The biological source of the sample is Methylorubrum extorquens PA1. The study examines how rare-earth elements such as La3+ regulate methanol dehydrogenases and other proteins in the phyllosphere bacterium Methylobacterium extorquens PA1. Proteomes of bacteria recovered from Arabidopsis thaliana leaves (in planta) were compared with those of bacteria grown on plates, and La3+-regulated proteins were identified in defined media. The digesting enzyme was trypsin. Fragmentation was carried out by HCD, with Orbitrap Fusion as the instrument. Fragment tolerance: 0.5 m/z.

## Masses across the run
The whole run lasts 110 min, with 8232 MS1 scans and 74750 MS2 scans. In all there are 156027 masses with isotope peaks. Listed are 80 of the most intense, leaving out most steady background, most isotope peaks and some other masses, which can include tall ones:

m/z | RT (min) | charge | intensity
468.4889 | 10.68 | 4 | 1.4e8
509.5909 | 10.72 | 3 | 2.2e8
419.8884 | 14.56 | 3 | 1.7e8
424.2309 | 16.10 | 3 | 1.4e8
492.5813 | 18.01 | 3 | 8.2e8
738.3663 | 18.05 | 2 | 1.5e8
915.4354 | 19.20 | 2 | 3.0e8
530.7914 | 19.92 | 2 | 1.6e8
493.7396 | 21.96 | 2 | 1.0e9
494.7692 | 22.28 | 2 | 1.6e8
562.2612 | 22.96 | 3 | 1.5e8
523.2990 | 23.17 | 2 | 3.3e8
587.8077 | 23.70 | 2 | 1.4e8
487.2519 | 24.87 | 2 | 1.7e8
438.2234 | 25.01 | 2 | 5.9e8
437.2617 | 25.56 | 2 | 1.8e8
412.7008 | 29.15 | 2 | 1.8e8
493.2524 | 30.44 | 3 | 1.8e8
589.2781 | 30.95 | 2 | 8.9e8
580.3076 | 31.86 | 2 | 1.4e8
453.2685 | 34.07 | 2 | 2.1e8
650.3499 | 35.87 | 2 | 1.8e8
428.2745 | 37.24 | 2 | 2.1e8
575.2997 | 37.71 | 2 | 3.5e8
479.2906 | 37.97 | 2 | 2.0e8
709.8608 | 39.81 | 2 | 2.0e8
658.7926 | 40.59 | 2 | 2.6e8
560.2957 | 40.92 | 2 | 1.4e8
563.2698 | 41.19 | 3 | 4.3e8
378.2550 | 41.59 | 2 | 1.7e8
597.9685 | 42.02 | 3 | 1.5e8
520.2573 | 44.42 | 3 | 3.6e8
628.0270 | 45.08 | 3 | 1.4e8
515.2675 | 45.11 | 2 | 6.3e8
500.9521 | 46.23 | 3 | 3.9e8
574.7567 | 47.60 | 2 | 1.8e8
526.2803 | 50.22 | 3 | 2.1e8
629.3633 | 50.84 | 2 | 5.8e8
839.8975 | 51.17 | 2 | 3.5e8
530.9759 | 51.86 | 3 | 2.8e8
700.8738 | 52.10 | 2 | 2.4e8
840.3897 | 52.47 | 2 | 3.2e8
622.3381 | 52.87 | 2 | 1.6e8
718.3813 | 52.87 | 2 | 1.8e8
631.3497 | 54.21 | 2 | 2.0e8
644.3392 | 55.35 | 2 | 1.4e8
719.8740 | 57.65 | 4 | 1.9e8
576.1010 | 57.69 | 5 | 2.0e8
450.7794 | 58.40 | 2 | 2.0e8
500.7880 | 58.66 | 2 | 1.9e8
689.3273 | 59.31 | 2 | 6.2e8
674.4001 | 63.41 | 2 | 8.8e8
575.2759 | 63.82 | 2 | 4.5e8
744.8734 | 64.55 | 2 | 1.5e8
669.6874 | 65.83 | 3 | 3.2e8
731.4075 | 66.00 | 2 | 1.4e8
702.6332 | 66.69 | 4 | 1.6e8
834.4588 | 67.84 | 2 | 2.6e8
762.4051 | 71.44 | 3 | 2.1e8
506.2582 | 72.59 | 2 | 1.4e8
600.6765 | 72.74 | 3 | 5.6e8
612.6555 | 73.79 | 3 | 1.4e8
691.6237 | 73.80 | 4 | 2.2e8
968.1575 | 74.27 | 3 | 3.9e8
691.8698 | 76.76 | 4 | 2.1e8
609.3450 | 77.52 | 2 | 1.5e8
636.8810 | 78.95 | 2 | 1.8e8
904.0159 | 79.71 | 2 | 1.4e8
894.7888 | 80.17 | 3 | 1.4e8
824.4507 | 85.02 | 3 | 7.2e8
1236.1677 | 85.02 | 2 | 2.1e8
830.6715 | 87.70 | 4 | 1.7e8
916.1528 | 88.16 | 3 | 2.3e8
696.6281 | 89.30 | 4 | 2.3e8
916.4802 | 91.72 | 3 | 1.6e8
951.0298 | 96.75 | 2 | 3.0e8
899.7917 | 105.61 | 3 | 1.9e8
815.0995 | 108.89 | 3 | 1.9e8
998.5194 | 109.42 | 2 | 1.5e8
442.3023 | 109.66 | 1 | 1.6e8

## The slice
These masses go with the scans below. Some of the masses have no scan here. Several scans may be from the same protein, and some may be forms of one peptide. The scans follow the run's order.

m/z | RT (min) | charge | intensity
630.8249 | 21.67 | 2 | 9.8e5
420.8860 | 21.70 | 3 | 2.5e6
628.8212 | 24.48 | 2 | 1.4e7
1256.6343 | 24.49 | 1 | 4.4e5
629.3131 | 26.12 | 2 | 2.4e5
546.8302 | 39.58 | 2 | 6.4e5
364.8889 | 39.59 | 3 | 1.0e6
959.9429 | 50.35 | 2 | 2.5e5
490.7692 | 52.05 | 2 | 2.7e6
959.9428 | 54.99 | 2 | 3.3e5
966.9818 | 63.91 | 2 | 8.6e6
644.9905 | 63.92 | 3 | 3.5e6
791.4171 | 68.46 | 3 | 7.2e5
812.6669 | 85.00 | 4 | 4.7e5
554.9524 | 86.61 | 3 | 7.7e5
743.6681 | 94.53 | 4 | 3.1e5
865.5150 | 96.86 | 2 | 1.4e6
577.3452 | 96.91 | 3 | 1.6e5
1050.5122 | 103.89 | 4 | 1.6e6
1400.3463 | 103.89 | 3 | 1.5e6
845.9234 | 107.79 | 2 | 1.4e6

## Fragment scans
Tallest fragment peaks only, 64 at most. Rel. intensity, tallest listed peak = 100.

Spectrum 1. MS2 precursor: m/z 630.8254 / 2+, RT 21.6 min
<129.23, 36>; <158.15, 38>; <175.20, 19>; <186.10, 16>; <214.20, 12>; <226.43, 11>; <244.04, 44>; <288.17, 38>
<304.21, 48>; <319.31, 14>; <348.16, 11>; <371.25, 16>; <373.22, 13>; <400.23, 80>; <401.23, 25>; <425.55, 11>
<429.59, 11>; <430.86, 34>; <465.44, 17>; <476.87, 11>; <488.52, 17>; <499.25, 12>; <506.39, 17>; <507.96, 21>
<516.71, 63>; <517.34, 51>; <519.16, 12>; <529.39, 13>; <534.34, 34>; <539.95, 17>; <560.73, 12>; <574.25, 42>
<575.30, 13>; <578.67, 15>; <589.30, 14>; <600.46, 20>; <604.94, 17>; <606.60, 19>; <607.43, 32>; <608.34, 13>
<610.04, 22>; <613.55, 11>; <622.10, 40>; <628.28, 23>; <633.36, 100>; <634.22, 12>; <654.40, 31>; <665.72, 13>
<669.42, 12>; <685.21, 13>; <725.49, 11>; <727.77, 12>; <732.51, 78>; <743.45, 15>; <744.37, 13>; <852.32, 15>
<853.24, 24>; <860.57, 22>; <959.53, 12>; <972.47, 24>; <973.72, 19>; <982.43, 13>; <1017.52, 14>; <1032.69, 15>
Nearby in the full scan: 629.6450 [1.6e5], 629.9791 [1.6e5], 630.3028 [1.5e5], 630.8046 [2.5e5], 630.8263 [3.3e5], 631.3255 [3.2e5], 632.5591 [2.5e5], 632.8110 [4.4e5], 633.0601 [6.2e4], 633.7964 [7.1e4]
Matches: {"LDGDKVVTEER": "99%"}
What each peak is: 158.15 y1-NH3+, 175.20 y1+, 304.21 y2+, 373.22 a4+, 401.23 b4+, 430.86 y7++, 488.52 y8++, 516.71 y9++, 529.39 b5+, 534.34 y4+, 574.25 y10++, 622.10 p-H2O++, 628.28 b6+, 633.36 y5+, 634.22 y5+ iso1, 732.51 y6+, 860.57 y7+, 1032.69 y9+

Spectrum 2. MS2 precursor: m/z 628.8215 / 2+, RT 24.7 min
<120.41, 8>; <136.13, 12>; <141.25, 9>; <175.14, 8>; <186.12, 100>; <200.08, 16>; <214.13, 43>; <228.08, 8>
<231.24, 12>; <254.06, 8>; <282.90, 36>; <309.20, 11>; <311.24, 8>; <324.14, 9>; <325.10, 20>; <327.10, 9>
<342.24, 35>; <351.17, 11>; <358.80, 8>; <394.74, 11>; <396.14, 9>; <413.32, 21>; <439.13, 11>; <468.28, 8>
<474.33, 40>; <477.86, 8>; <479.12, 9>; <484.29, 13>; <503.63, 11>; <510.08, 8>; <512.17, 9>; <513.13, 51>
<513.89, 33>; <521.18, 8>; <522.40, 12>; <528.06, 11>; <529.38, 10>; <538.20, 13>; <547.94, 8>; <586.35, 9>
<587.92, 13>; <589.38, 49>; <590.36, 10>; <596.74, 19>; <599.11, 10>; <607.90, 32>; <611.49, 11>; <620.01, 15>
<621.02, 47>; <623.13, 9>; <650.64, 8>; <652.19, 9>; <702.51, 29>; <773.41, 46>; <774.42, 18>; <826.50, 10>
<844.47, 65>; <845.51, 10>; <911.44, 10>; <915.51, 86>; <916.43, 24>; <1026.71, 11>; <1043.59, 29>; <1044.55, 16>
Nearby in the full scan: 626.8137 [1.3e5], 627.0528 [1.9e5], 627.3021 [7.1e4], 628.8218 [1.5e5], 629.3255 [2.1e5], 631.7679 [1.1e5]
Matches: {"NVQAAALDNQGR": "99%"}
What each peak is: 175.14 y1+, 186.12 a2+, 214.13 b2+, 324.14 b3-H2O+, 342.24 b3+, 413.32 b4+, 474.33 y4+, 484.29 b5+, 522.40 y10++, 589.38 y5+, 590.36 y5+ iso1, 620.01 p-H2O++, 702.51 y6+, 773.41 y7+, 774.42 y7+ iso1, 826.50 y8-H2O+, 844.47 y8+, 845.51 y8+ iso1, 915.51 y9+, 916.43 y9+ iso1, 1043.59 y10+, 1044.55 y10+ iso1

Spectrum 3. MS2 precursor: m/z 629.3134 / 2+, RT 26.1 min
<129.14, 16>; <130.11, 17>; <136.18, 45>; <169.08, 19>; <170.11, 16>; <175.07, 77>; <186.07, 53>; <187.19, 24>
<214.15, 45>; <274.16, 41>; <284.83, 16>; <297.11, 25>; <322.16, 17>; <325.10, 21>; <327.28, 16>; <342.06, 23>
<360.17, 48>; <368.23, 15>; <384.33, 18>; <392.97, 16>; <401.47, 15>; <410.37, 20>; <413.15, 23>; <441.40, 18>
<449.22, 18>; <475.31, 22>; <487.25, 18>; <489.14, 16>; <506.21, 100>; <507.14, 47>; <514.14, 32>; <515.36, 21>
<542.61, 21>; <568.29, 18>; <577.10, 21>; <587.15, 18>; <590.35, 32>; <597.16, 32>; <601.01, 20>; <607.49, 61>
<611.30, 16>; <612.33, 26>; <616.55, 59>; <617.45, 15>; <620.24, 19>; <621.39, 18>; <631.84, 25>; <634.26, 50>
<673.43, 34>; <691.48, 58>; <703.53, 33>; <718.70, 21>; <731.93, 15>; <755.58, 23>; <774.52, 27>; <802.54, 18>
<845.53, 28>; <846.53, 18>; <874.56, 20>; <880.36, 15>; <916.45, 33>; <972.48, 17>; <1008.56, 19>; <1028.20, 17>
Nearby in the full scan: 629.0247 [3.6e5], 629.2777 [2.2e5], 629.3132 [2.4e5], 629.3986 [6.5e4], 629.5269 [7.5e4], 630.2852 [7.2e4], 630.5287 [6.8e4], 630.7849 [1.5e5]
Relative to scan 2, the neutral mass is about 0.98 Da heavier. Recurring here: that scan's b2+, b4+ and y1+.
Matches: {"NVQAAALDN(deam)QGR": "95%"}
What each peak is: 175.07 y1+, 186.07 a2+, 214.15 b2+, 325.10 b3-NH3+, 360.17 y3+, 413.15 b4+, 475.31 y4+, 590.35 y5+, 620.24 p-H2O++, 703.53 y6+, 774.52 y7+, 845.53 y8+, 846.53 y8+ iso1, 880.36 b9-H2O+, 916.45 y9+, 1008.56 b10-H2O+

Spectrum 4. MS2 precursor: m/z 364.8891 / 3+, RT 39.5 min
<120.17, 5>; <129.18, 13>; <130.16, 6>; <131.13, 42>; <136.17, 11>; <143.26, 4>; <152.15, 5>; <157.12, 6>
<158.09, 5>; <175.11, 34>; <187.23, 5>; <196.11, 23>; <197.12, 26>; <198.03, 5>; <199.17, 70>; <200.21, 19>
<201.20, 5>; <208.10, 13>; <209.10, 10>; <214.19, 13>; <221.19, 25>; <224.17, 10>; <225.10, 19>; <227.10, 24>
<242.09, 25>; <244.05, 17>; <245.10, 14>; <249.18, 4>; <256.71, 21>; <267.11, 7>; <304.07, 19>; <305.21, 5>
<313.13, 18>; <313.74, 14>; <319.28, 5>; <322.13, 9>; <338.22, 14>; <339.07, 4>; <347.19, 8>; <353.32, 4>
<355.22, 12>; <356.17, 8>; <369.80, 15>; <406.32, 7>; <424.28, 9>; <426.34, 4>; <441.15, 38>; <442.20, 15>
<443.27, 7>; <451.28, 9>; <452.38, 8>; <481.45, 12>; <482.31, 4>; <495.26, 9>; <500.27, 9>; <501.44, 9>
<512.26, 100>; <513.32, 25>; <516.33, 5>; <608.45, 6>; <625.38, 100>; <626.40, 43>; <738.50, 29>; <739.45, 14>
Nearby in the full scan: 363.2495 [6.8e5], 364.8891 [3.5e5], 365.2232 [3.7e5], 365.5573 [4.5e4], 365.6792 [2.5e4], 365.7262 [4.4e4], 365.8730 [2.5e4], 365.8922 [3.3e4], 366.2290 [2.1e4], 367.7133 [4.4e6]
Matches: {"LQLILAHER": "99%"}
What each peak is: 157.12 y1-H2O+, 175.11 y1+, 214.19 a2+, 221.19 y3++, 224.17 b2-H2O+, 225.10 b2-NH3+, 242.09 b2+, 256.71 y4++, 304.07 y2+, 313.13 y5++, 338.22 b3-NH3+, 355.22 b3+, 369.80 y6++, 424.28 y3-NH3+, 426.34 y7++, 441.15 y3+, 442.20 y3+ iso1, 512.26 y4+, 513.32 y4+ iso1, 625.38 y5+, 626.40 y5+ iso1, 738.50 y6+, 739.45 y6+ iso1

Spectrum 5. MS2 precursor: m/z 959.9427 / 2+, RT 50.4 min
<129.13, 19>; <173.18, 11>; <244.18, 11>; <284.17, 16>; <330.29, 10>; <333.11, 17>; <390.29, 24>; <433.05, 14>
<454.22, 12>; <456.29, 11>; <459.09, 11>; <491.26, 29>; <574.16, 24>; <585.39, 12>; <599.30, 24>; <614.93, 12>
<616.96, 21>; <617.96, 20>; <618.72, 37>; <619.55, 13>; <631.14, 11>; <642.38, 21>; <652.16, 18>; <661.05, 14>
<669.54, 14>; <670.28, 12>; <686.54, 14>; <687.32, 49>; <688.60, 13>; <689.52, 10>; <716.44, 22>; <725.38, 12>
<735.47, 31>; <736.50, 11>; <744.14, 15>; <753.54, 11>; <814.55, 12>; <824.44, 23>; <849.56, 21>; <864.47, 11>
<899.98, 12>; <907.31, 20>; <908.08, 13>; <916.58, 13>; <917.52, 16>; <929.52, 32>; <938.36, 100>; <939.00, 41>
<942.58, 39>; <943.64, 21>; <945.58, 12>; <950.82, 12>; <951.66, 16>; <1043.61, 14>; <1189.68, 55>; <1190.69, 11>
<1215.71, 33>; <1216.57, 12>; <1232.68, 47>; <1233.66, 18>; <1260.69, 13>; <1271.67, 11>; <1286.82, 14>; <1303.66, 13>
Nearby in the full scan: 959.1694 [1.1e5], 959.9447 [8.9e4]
Matches: {"IDTDGNAPK(carb)DNPFTGGEK": "40%"}
What each peak is: 129.13 y1-H2O+, 330.29 b3+, 333.11 y3+, 390.29 y4+, 491.26 y5+, 599.30 b6-NH3+, 616.96 y11++, 670.28 b7-NH3+, 687.32 b7+, 735.47 y7+, 736.50 y7+ iso1, 849.56 y8+, 1232.68 y11+, 1233.66 y11+ iso1, 1303.66 y12+

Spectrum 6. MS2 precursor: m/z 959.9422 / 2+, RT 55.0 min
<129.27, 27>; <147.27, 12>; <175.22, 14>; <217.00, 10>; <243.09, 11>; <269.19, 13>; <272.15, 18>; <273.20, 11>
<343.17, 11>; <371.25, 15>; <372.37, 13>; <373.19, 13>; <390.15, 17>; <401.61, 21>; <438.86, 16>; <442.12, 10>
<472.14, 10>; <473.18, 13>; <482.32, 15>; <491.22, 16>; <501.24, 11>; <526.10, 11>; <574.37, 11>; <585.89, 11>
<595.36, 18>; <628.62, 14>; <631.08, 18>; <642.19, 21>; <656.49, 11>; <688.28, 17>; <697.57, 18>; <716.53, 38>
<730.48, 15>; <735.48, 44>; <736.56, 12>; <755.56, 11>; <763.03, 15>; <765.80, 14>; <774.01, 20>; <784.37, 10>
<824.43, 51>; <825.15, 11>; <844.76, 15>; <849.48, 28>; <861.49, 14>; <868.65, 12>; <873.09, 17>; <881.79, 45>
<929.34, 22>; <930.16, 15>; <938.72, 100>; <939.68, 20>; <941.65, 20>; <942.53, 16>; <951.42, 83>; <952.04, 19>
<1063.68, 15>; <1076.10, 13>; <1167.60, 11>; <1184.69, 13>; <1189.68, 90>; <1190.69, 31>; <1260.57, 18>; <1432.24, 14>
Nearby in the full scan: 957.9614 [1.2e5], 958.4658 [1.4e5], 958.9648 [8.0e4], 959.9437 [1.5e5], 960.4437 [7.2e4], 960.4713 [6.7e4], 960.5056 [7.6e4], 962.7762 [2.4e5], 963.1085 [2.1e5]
Matches: {"(carb)-IDTDGNAPKDNPFTGGEK": "75%"}
What each peak is: 129.27 a1+ or y1-H2O+, 147.27 y1+, 272.15 b2+, 373.19 b3+, 390.15 y4+, 473.18 y5-H2O+, 491.22 y5+, 595.36 y11++, 631.08 y12++, 642.19 b6-NH3+, 716.53 y14++, 730.48 b7+, 735.48 y7+, 736.56 y7+ iso1, 774.01 y15++, 824.43 y16++, 849.48 y8+, 881.79 y17++, 951.42 p-H2O++, 1167.60 b11-NH3+, 1184.69 b11+, 1189.68 y11+, 1190.69 y11+ iso1, 1260.57 y12+

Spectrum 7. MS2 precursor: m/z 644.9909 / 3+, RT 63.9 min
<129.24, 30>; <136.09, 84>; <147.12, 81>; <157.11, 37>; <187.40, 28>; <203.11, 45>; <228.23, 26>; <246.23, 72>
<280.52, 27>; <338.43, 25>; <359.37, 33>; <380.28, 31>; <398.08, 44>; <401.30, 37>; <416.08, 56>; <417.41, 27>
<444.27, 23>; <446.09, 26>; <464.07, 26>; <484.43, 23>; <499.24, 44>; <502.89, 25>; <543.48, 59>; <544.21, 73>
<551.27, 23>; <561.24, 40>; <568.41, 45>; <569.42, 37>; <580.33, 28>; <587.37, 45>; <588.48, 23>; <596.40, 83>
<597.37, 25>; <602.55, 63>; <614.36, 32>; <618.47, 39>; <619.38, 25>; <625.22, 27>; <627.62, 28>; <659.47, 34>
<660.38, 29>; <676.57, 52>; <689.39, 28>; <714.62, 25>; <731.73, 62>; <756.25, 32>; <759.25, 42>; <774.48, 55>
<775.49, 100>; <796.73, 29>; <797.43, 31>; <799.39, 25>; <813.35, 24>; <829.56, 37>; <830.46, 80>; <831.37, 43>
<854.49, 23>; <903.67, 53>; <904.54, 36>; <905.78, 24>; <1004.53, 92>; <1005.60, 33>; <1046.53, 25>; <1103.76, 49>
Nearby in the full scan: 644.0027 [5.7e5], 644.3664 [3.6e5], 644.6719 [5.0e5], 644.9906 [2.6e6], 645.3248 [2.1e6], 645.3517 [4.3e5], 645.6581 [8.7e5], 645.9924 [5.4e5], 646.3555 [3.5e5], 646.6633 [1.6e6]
Matches: {"VGPDGAVYAVTEDDGQIVK": "99%"}
What each peak is: 129.24 a2+ or y1-H2O+, 136.09 imm. Y, 147.12 y1+, 157.11 b2+, 228.23 y2-H2O+, 246.23 y2+, 359.37 y3+, 416.08 b9++, 502.89 y9++, 580.33 b12++, 596.40 b7+, 597.37 b7+ iso1, 659.47 y6+, 774.48 y7+, 830.46 b9+, 831.37 b9+ iso1, 1004.53 y9+, 1005.60 y9+ iso1

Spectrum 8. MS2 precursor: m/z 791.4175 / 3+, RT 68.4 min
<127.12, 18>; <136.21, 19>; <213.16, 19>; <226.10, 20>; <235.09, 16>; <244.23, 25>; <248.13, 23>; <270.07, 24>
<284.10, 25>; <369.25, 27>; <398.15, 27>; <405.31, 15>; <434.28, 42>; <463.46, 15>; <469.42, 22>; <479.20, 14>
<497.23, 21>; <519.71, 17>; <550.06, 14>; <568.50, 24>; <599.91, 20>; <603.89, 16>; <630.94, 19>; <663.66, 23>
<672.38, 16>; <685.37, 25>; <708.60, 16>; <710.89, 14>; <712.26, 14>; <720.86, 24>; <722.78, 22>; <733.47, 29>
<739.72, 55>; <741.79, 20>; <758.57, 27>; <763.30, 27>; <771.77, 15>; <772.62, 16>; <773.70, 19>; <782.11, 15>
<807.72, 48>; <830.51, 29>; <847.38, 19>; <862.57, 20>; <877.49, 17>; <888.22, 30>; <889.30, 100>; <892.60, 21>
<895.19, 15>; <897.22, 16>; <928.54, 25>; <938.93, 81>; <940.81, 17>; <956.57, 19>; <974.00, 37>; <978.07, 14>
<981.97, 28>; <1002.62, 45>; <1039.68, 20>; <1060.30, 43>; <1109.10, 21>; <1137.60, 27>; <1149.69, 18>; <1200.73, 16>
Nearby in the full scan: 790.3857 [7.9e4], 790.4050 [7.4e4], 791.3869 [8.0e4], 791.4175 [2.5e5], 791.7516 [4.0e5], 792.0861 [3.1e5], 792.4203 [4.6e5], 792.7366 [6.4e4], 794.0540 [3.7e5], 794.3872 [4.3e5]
Against scan 7, the neutral mass is about 439.28 Da heavier. Shared peaks include scan 7's b9+. Shifted by that mass, divided by the ion's charge: that scan's y2+ to 685.37 (y6+ here), y9++ to 722.78 (y13++ here).
Matches: {"VGPDGAVYAVTEDDGQIVKLTPK": "99%"}
What each peak is: 136.21 imm. Y, 226.10 a3+ or y2-H2O+, 244.23 y2+, 369.25 b4+, 479.20 b6-H2O+, 497.23 b6+, 550.06 y10++, 568.50 y5-H2O+ or a7+, 685.37 y6+, 722.78 y13++, 739.72 y21+++, 807.72 y15++, 830.51 b9+, 889.30 y16++, 938.93 y17++, 974.00 y18++, 1002.62 y19++, 1060.30 y20++

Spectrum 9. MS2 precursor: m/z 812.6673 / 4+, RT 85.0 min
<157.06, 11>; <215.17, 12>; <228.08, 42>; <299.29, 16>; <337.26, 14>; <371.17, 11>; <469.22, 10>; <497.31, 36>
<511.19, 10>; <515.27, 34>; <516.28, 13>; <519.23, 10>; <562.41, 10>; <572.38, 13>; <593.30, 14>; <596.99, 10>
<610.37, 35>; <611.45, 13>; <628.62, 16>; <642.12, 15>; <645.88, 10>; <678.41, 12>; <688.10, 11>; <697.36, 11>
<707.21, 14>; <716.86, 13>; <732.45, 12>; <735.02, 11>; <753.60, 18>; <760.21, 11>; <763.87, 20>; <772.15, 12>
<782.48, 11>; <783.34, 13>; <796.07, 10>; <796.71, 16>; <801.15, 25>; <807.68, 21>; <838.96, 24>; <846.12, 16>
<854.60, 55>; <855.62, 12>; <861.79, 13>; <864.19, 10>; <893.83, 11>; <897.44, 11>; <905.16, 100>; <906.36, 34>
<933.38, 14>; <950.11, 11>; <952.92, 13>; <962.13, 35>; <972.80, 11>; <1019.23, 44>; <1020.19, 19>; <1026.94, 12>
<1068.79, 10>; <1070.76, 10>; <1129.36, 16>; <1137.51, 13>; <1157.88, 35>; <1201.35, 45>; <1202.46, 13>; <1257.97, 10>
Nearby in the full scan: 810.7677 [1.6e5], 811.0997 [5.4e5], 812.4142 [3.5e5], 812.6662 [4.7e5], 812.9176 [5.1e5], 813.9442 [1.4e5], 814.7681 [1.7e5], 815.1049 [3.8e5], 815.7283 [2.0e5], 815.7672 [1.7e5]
Matches: unknown

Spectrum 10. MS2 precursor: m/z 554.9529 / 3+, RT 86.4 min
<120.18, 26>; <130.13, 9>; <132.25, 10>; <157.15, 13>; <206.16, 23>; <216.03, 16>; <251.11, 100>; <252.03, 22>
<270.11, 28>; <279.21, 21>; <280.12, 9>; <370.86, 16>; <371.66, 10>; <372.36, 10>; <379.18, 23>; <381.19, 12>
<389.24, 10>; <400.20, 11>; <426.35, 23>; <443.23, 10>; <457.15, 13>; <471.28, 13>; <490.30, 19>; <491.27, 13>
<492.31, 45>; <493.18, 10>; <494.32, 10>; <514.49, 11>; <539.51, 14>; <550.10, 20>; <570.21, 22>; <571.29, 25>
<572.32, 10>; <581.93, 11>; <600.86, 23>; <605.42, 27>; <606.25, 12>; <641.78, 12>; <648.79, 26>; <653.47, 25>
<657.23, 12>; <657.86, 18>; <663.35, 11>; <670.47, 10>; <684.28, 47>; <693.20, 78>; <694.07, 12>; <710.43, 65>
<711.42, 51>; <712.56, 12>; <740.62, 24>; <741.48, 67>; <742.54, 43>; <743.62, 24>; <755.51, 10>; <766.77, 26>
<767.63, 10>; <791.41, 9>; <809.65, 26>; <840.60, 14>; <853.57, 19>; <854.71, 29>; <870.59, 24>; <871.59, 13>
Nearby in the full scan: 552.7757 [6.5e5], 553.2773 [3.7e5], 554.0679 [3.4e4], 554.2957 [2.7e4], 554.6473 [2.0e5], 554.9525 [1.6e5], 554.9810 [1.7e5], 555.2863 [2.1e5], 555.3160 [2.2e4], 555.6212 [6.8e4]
Matches: {"MFANTDLQHLLFGR": "99%"}
What each peak is: 120.18 imm. F, 157.15 y1-H2O+, 251.11 a2+, 279.21 b2+, 379.18 y3+, 492.31 y4+, 493.18 y4+ iso1, 550.10 y9++, 605.42 y5+, 606.25 y5+ iso1, 693.20 y12++, 766.77 y13++, 870.59 y7+, 871.59 y7+ iso1

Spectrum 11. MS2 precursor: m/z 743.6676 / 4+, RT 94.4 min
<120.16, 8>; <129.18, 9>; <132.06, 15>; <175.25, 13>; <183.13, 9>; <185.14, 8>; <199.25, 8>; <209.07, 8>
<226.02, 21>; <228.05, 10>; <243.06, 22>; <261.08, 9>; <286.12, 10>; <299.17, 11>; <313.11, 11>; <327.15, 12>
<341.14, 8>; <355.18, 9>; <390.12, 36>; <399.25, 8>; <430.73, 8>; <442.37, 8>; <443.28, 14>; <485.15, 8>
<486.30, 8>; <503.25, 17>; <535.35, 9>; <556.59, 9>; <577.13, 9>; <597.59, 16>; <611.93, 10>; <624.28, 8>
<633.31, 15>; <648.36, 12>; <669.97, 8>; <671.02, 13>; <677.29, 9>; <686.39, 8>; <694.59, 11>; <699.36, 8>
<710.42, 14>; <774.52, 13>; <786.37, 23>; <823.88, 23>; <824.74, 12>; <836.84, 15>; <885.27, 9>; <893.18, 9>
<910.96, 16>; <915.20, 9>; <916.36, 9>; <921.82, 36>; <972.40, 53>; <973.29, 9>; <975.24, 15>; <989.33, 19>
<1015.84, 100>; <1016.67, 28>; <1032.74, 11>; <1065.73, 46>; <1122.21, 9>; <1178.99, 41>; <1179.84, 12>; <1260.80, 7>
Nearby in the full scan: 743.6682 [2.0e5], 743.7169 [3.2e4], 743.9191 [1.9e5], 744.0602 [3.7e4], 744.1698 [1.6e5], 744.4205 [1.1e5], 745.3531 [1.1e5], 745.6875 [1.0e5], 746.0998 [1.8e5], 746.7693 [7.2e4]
Matches: {"NQFLIGGLVSTGIVALKLDGDKVVTEER": "99%"}
What each peak is: 120.16 imm. F, 226.02 b2-NH3+, 243.06 b2+, 286.12 y2-H2O+, 390.12 b3+, 430.73 y7++, 485.15 b4-H2O+, 486.30 b4-NH3+, 503.25 b4+, 633.31 y5+, 648.36 y18+++, 710.42 y20+++, 823.88 y24+++, 836.84 y15++, 893.18 y16++, 921.82 y17++, 972.40 y18++, 1015.84 y19++, 1178.99 y23++, 1260.80 y11+

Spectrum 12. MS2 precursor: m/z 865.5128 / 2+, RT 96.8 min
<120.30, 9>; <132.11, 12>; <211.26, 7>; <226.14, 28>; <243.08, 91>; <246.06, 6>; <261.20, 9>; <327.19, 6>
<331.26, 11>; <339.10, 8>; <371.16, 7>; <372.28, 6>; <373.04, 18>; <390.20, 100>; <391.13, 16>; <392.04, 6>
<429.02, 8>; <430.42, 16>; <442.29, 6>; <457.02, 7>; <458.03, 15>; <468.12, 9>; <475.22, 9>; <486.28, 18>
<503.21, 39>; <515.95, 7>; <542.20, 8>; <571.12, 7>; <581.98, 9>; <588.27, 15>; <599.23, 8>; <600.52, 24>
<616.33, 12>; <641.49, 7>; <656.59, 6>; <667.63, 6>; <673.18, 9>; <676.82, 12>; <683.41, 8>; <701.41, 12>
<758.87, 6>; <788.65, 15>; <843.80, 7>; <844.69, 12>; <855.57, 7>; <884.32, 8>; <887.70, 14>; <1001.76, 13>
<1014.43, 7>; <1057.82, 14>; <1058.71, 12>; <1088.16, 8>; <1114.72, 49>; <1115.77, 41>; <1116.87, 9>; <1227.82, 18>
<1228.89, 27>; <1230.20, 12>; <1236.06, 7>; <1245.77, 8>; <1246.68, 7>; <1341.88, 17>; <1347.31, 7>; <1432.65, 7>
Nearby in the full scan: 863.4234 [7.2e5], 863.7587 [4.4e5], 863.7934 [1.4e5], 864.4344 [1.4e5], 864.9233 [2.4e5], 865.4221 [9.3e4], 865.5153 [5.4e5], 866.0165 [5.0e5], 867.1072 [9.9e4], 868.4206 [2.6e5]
Relative to scan 11, this peptide measures about 1241.63 Da lighter. Recurring here: that scan's b2+, b3+ and b4+.
Matches: {"NQFLIGGLVSTGIVALK": "99%"}
What each peak is: 120.30 imm. F, 226.14 b2-NH3+, 243.08 b2+, 331.26 y3+, 373.04 b3-NH3+, 390.20 b3+, 391.13 b3+ iso1, 430.42 y4+, 475.22 a4+, 486.28 b4-NH3+, 503.21 b4+, 588.27 a5+, 599.23 b5-NH3+, 600.52 y6+, 616.33 b5+, 656.59 b6-NH3+, 683.41 y7-H2O+, 701.41 y7+, 788.65 y8+, 887.70 y9+, 1057.82 y11+, 1114.72 y12+, 1115.77 y12+ iso1, 1227.82 y13+

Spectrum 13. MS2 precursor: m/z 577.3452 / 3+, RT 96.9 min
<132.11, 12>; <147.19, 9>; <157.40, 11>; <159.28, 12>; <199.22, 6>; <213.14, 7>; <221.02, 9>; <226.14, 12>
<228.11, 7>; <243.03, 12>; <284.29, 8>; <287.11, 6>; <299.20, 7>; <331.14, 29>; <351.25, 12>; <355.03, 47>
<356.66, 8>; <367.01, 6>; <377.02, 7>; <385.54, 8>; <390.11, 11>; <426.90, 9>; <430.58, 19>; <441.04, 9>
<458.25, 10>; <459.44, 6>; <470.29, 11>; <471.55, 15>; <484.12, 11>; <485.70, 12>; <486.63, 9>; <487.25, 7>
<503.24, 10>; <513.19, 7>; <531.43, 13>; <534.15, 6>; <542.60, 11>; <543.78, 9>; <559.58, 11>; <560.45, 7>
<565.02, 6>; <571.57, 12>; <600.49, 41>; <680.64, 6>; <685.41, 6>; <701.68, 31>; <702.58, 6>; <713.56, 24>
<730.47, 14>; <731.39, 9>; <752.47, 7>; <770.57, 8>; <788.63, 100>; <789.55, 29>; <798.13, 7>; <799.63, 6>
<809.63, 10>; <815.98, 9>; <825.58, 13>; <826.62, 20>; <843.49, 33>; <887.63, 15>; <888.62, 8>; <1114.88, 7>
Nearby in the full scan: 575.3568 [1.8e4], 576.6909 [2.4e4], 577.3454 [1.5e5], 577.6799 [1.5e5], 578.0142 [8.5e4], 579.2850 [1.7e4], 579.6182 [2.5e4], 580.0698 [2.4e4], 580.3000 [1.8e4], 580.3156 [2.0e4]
Same neutral mass as scan 12, in a different charge state and at about the same time. Shared peaks include that scan's b4+, y3+, y4+, y6+, y7+, y8+, y9+ and y12+.
Matches: {"NQFLIGGLVSTGIVALK": "99%"}
What each peak is: 147.19 y1+, 226.14 b2-NH3+, 243.03 b2+, 331.14 y3+, 351.25 y7++, 390.11 b3+, 430.58 y4+, 503.24 b4+, 571.57 p-H2O+++, 600.49 y6+, 701.68 y7+, 702.58 y7+ iso1, 730.47 b7+, 731.39 b7+ iso1, 788.63 y8+, 789.55 y8+ iso1, 799.63 y16-H2O++, 825.58 b8-H2O+, 843.49 b8+, 887.63 y9+, 888.62 y9+ iso1, 1114.88 y12+

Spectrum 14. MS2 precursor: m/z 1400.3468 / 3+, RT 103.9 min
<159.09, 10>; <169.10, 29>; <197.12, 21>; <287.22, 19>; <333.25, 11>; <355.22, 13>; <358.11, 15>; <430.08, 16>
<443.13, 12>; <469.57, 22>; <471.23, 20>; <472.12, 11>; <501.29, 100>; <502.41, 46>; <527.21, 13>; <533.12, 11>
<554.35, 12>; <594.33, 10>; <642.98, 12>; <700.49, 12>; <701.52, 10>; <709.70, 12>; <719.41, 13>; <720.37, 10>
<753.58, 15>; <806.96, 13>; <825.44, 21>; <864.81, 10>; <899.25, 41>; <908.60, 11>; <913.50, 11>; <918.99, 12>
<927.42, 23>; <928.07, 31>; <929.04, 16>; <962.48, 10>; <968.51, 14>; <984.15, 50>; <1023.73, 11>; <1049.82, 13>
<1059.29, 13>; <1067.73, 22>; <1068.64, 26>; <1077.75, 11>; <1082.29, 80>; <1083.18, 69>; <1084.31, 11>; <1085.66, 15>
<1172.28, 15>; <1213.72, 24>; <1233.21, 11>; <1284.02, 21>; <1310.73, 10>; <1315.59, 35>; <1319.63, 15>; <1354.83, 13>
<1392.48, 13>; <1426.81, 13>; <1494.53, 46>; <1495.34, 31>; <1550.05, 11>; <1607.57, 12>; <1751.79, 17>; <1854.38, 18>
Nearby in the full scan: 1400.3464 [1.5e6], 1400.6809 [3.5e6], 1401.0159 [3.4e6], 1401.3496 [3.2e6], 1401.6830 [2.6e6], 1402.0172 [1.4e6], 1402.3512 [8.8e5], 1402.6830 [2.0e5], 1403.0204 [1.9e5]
Matches: {"IGDGQTQAGGTVQPVYYWDPVIGPSGMALYDKDAFPAWK": "90%"}
What each peak is: 159.09 imm. W, 333.25 y2+, 471.23 b5+, 501.29 y4+, 502.41 y4+ iso1, 554.35 b6-H2O+, 700.49 b7+, 719.41 y6+, 806.96 y14++, 899.25 y16++, 927.42 y17++, 962.48 y8+, 968.51 b11-H2O+, 984.15 y18++, 1067.73 b20++, 1068.64 b12-NH3+, 1077.75 y9+, 1082.29 y20++, 1085.66 b12+, 1213.72 b13+, 1310.73 b14+, 1607.57 y28++

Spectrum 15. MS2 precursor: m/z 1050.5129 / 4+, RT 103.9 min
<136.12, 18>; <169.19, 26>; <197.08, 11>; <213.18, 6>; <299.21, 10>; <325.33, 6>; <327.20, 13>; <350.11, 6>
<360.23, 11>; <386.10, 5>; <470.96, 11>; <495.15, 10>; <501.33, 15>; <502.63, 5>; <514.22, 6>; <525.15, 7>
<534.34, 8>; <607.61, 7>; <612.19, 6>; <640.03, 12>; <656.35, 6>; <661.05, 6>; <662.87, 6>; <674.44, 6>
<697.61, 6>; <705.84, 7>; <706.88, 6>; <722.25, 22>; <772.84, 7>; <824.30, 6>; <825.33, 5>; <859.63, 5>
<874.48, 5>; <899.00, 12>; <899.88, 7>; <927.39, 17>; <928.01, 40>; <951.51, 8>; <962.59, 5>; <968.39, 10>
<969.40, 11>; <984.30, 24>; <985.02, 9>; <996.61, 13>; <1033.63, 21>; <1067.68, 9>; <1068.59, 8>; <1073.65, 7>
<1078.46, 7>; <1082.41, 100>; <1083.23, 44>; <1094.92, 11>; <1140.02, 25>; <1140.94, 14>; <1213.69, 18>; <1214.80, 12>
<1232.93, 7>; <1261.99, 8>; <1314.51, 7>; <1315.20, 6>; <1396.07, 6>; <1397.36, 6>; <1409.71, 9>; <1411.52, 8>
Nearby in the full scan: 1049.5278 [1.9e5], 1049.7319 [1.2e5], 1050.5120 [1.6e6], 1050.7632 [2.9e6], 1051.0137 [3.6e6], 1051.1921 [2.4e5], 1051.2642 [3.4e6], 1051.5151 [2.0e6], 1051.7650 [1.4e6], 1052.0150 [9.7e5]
The same neutral mass as scan 14, at another charge and at about the same time. Recurring here: scan 14's b13+, y4+, y8+, y16++, y17++, y18++ and y20++.
Matches: {"IGDGQTQAGGTVQPVYYWDPVIGPSGMALYDKDAFPAWK": "90%"}
What each peak is: 136.12 imm. Y, 360.23 y6++, 501.33 y4+, 899.00 y16++, 927.39 y17++, 962.59 y8+, 968.39 b11-H2O+, 969.40 b11-NH3+, 984.30 y18++, 996.61 y26+++, 1033.63 y19++, 1067.68 b20++ or b12-H2O+, 1082.41 y20++, 1140.02 y21++, 1213.69 b13+, 1214.80 b13+ iso1, 1232.93 y22++, 1396.07 y24++, 1409.71 b15+

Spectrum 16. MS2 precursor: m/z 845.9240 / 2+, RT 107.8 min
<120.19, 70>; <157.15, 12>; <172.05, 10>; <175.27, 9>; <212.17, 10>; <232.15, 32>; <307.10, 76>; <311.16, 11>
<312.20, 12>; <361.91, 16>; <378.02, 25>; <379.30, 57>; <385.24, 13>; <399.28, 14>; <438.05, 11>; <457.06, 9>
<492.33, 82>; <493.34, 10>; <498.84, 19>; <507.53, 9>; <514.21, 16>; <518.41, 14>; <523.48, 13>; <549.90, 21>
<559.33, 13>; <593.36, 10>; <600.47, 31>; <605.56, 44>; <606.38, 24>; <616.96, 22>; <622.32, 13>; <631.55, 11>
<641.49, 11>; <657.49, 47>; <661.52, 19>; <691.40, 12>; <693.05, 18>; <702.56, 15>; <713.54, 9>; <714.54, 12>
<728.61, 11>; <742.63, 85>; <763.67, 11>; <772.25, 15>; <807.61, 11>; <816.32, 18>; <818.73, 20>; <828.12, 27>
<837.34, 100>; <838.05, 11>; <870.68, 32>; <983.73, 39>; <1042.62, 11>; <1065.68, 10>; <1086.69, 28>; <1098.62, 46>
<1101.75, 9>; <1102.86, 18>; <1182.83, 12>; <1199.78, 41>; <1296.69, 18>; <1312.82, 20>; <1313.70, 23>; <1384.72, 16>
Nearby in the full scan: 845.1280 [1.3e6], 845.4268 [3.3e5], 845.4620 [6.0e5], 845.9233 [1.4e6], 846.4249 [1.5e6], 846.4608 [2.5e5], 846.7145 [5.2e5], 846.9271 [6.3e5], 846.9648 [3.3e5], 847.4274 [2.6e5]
Compared with scan 10, this peptide measures about 28.00 Da heavier. Recurring here: that scan's y3+, y5+, y7+, y9++ and y12++. Moved by the same mass: that scan's b2+ to 307.10.
Matches: {"(fo)-MFANTDLQHLLFGR": "65%"}
What each peak is: 120.19 imm. F, 157.15 y1-H2O+, 175.27 y1+, 232.15 y2+, 307.10 b2+, 378.02 b3+, 379.30 y3+, 492.33 b4+ or y4+, 549.90 y9++, 593.36 b5+, 600.47 y10++ or b10++, 605.56 y5+, 657.49 y11++, 691.40 b6-NH3+, 693.05 y12++, 742.63 y6+, 837.34 p-H2O++, 870.68 y7+, 983.73 y8+, 1086.69 b9+, 1098.62 y9+, 1182.83 y10-NH3+ or b10-NH3+, 1199.78 y10+, 1312.82 b11+, 1313.70 y11+, 1384.72 y12+

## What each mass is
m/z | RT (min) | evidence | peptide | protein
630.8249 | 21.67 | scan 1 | LDGDKVVTEER | yliI
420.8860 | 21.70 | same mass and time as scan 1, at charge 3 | LDGDKVVTEER | yliI
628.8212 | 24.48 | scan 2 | NVQAAALDNQGR | yliI
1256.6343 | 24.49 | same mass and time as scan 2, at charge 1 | NVQAAALDNQGR | yliI
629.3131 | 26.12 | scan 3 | NVQAAALDN(deam)QGR | yliI
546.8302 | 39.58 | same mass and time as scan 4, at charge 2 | LQLILAHER | minE
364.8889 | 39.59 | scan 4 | LQLILAHER | minE
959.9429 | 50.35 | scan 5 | IDTDGNAPK(carb)DNPFTGGEK (only a guess) | yliI, if the peptide is right
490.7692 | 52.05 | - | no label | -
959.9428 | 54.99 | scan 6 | (carb)-IDTDGNAPKDNPFTGGEK (uncertain) | yliI, if the peptide is right
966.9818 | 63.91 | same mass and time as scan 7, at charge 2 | VGPDGAVYAVTEDDGQIVK | yliI
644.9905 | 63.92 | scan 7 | VGPDGAVYAVTEDDGQIVK | yliI
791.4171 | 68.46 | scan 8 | VGPDGAVYAVTEDDGQIVKLTPK | yliI
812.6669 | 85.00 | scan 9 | no label | -
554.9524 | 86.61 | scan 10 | MFANTDLQHLLFGR | cyoB
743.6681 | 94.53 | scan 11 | NQFLIGGLVSTGIVALKLDGDKVVTEER | yliI
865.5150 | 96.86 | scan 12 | NQFLIGGLVSTGIVALK | yliI
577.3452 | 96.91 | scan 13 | NQFLIGGLVSTGIVALK | yliI
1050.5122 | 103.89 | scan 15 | IGDGQTQAGGTVQPVYYWDPVIGPSGMALYDKDAFPAWK | yliI
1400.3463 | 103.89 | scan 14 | IGDGQTQAGGTVQPVYYWDPVIGPSGMALYDKDAFPAWK | yliI
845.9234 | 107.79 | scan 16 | (fo)-MFANTDLQHLLFGR (uncertain) | cyoB, if the peptide is right

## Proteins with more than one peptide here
- Scans 1, 2, 3, 7, 8, 11, 12, 13, 14 and 15: 7 peptides of PQQ-dependent aldose sugar dehydrogenase (Asd), signal peptide (yliI, A0A1P8QND1, Methylorubrum extorquens). These scans cover residues 275-286, 325-391 and 403-425 of its 428 residues. Scans 5 and 6 may belong here too.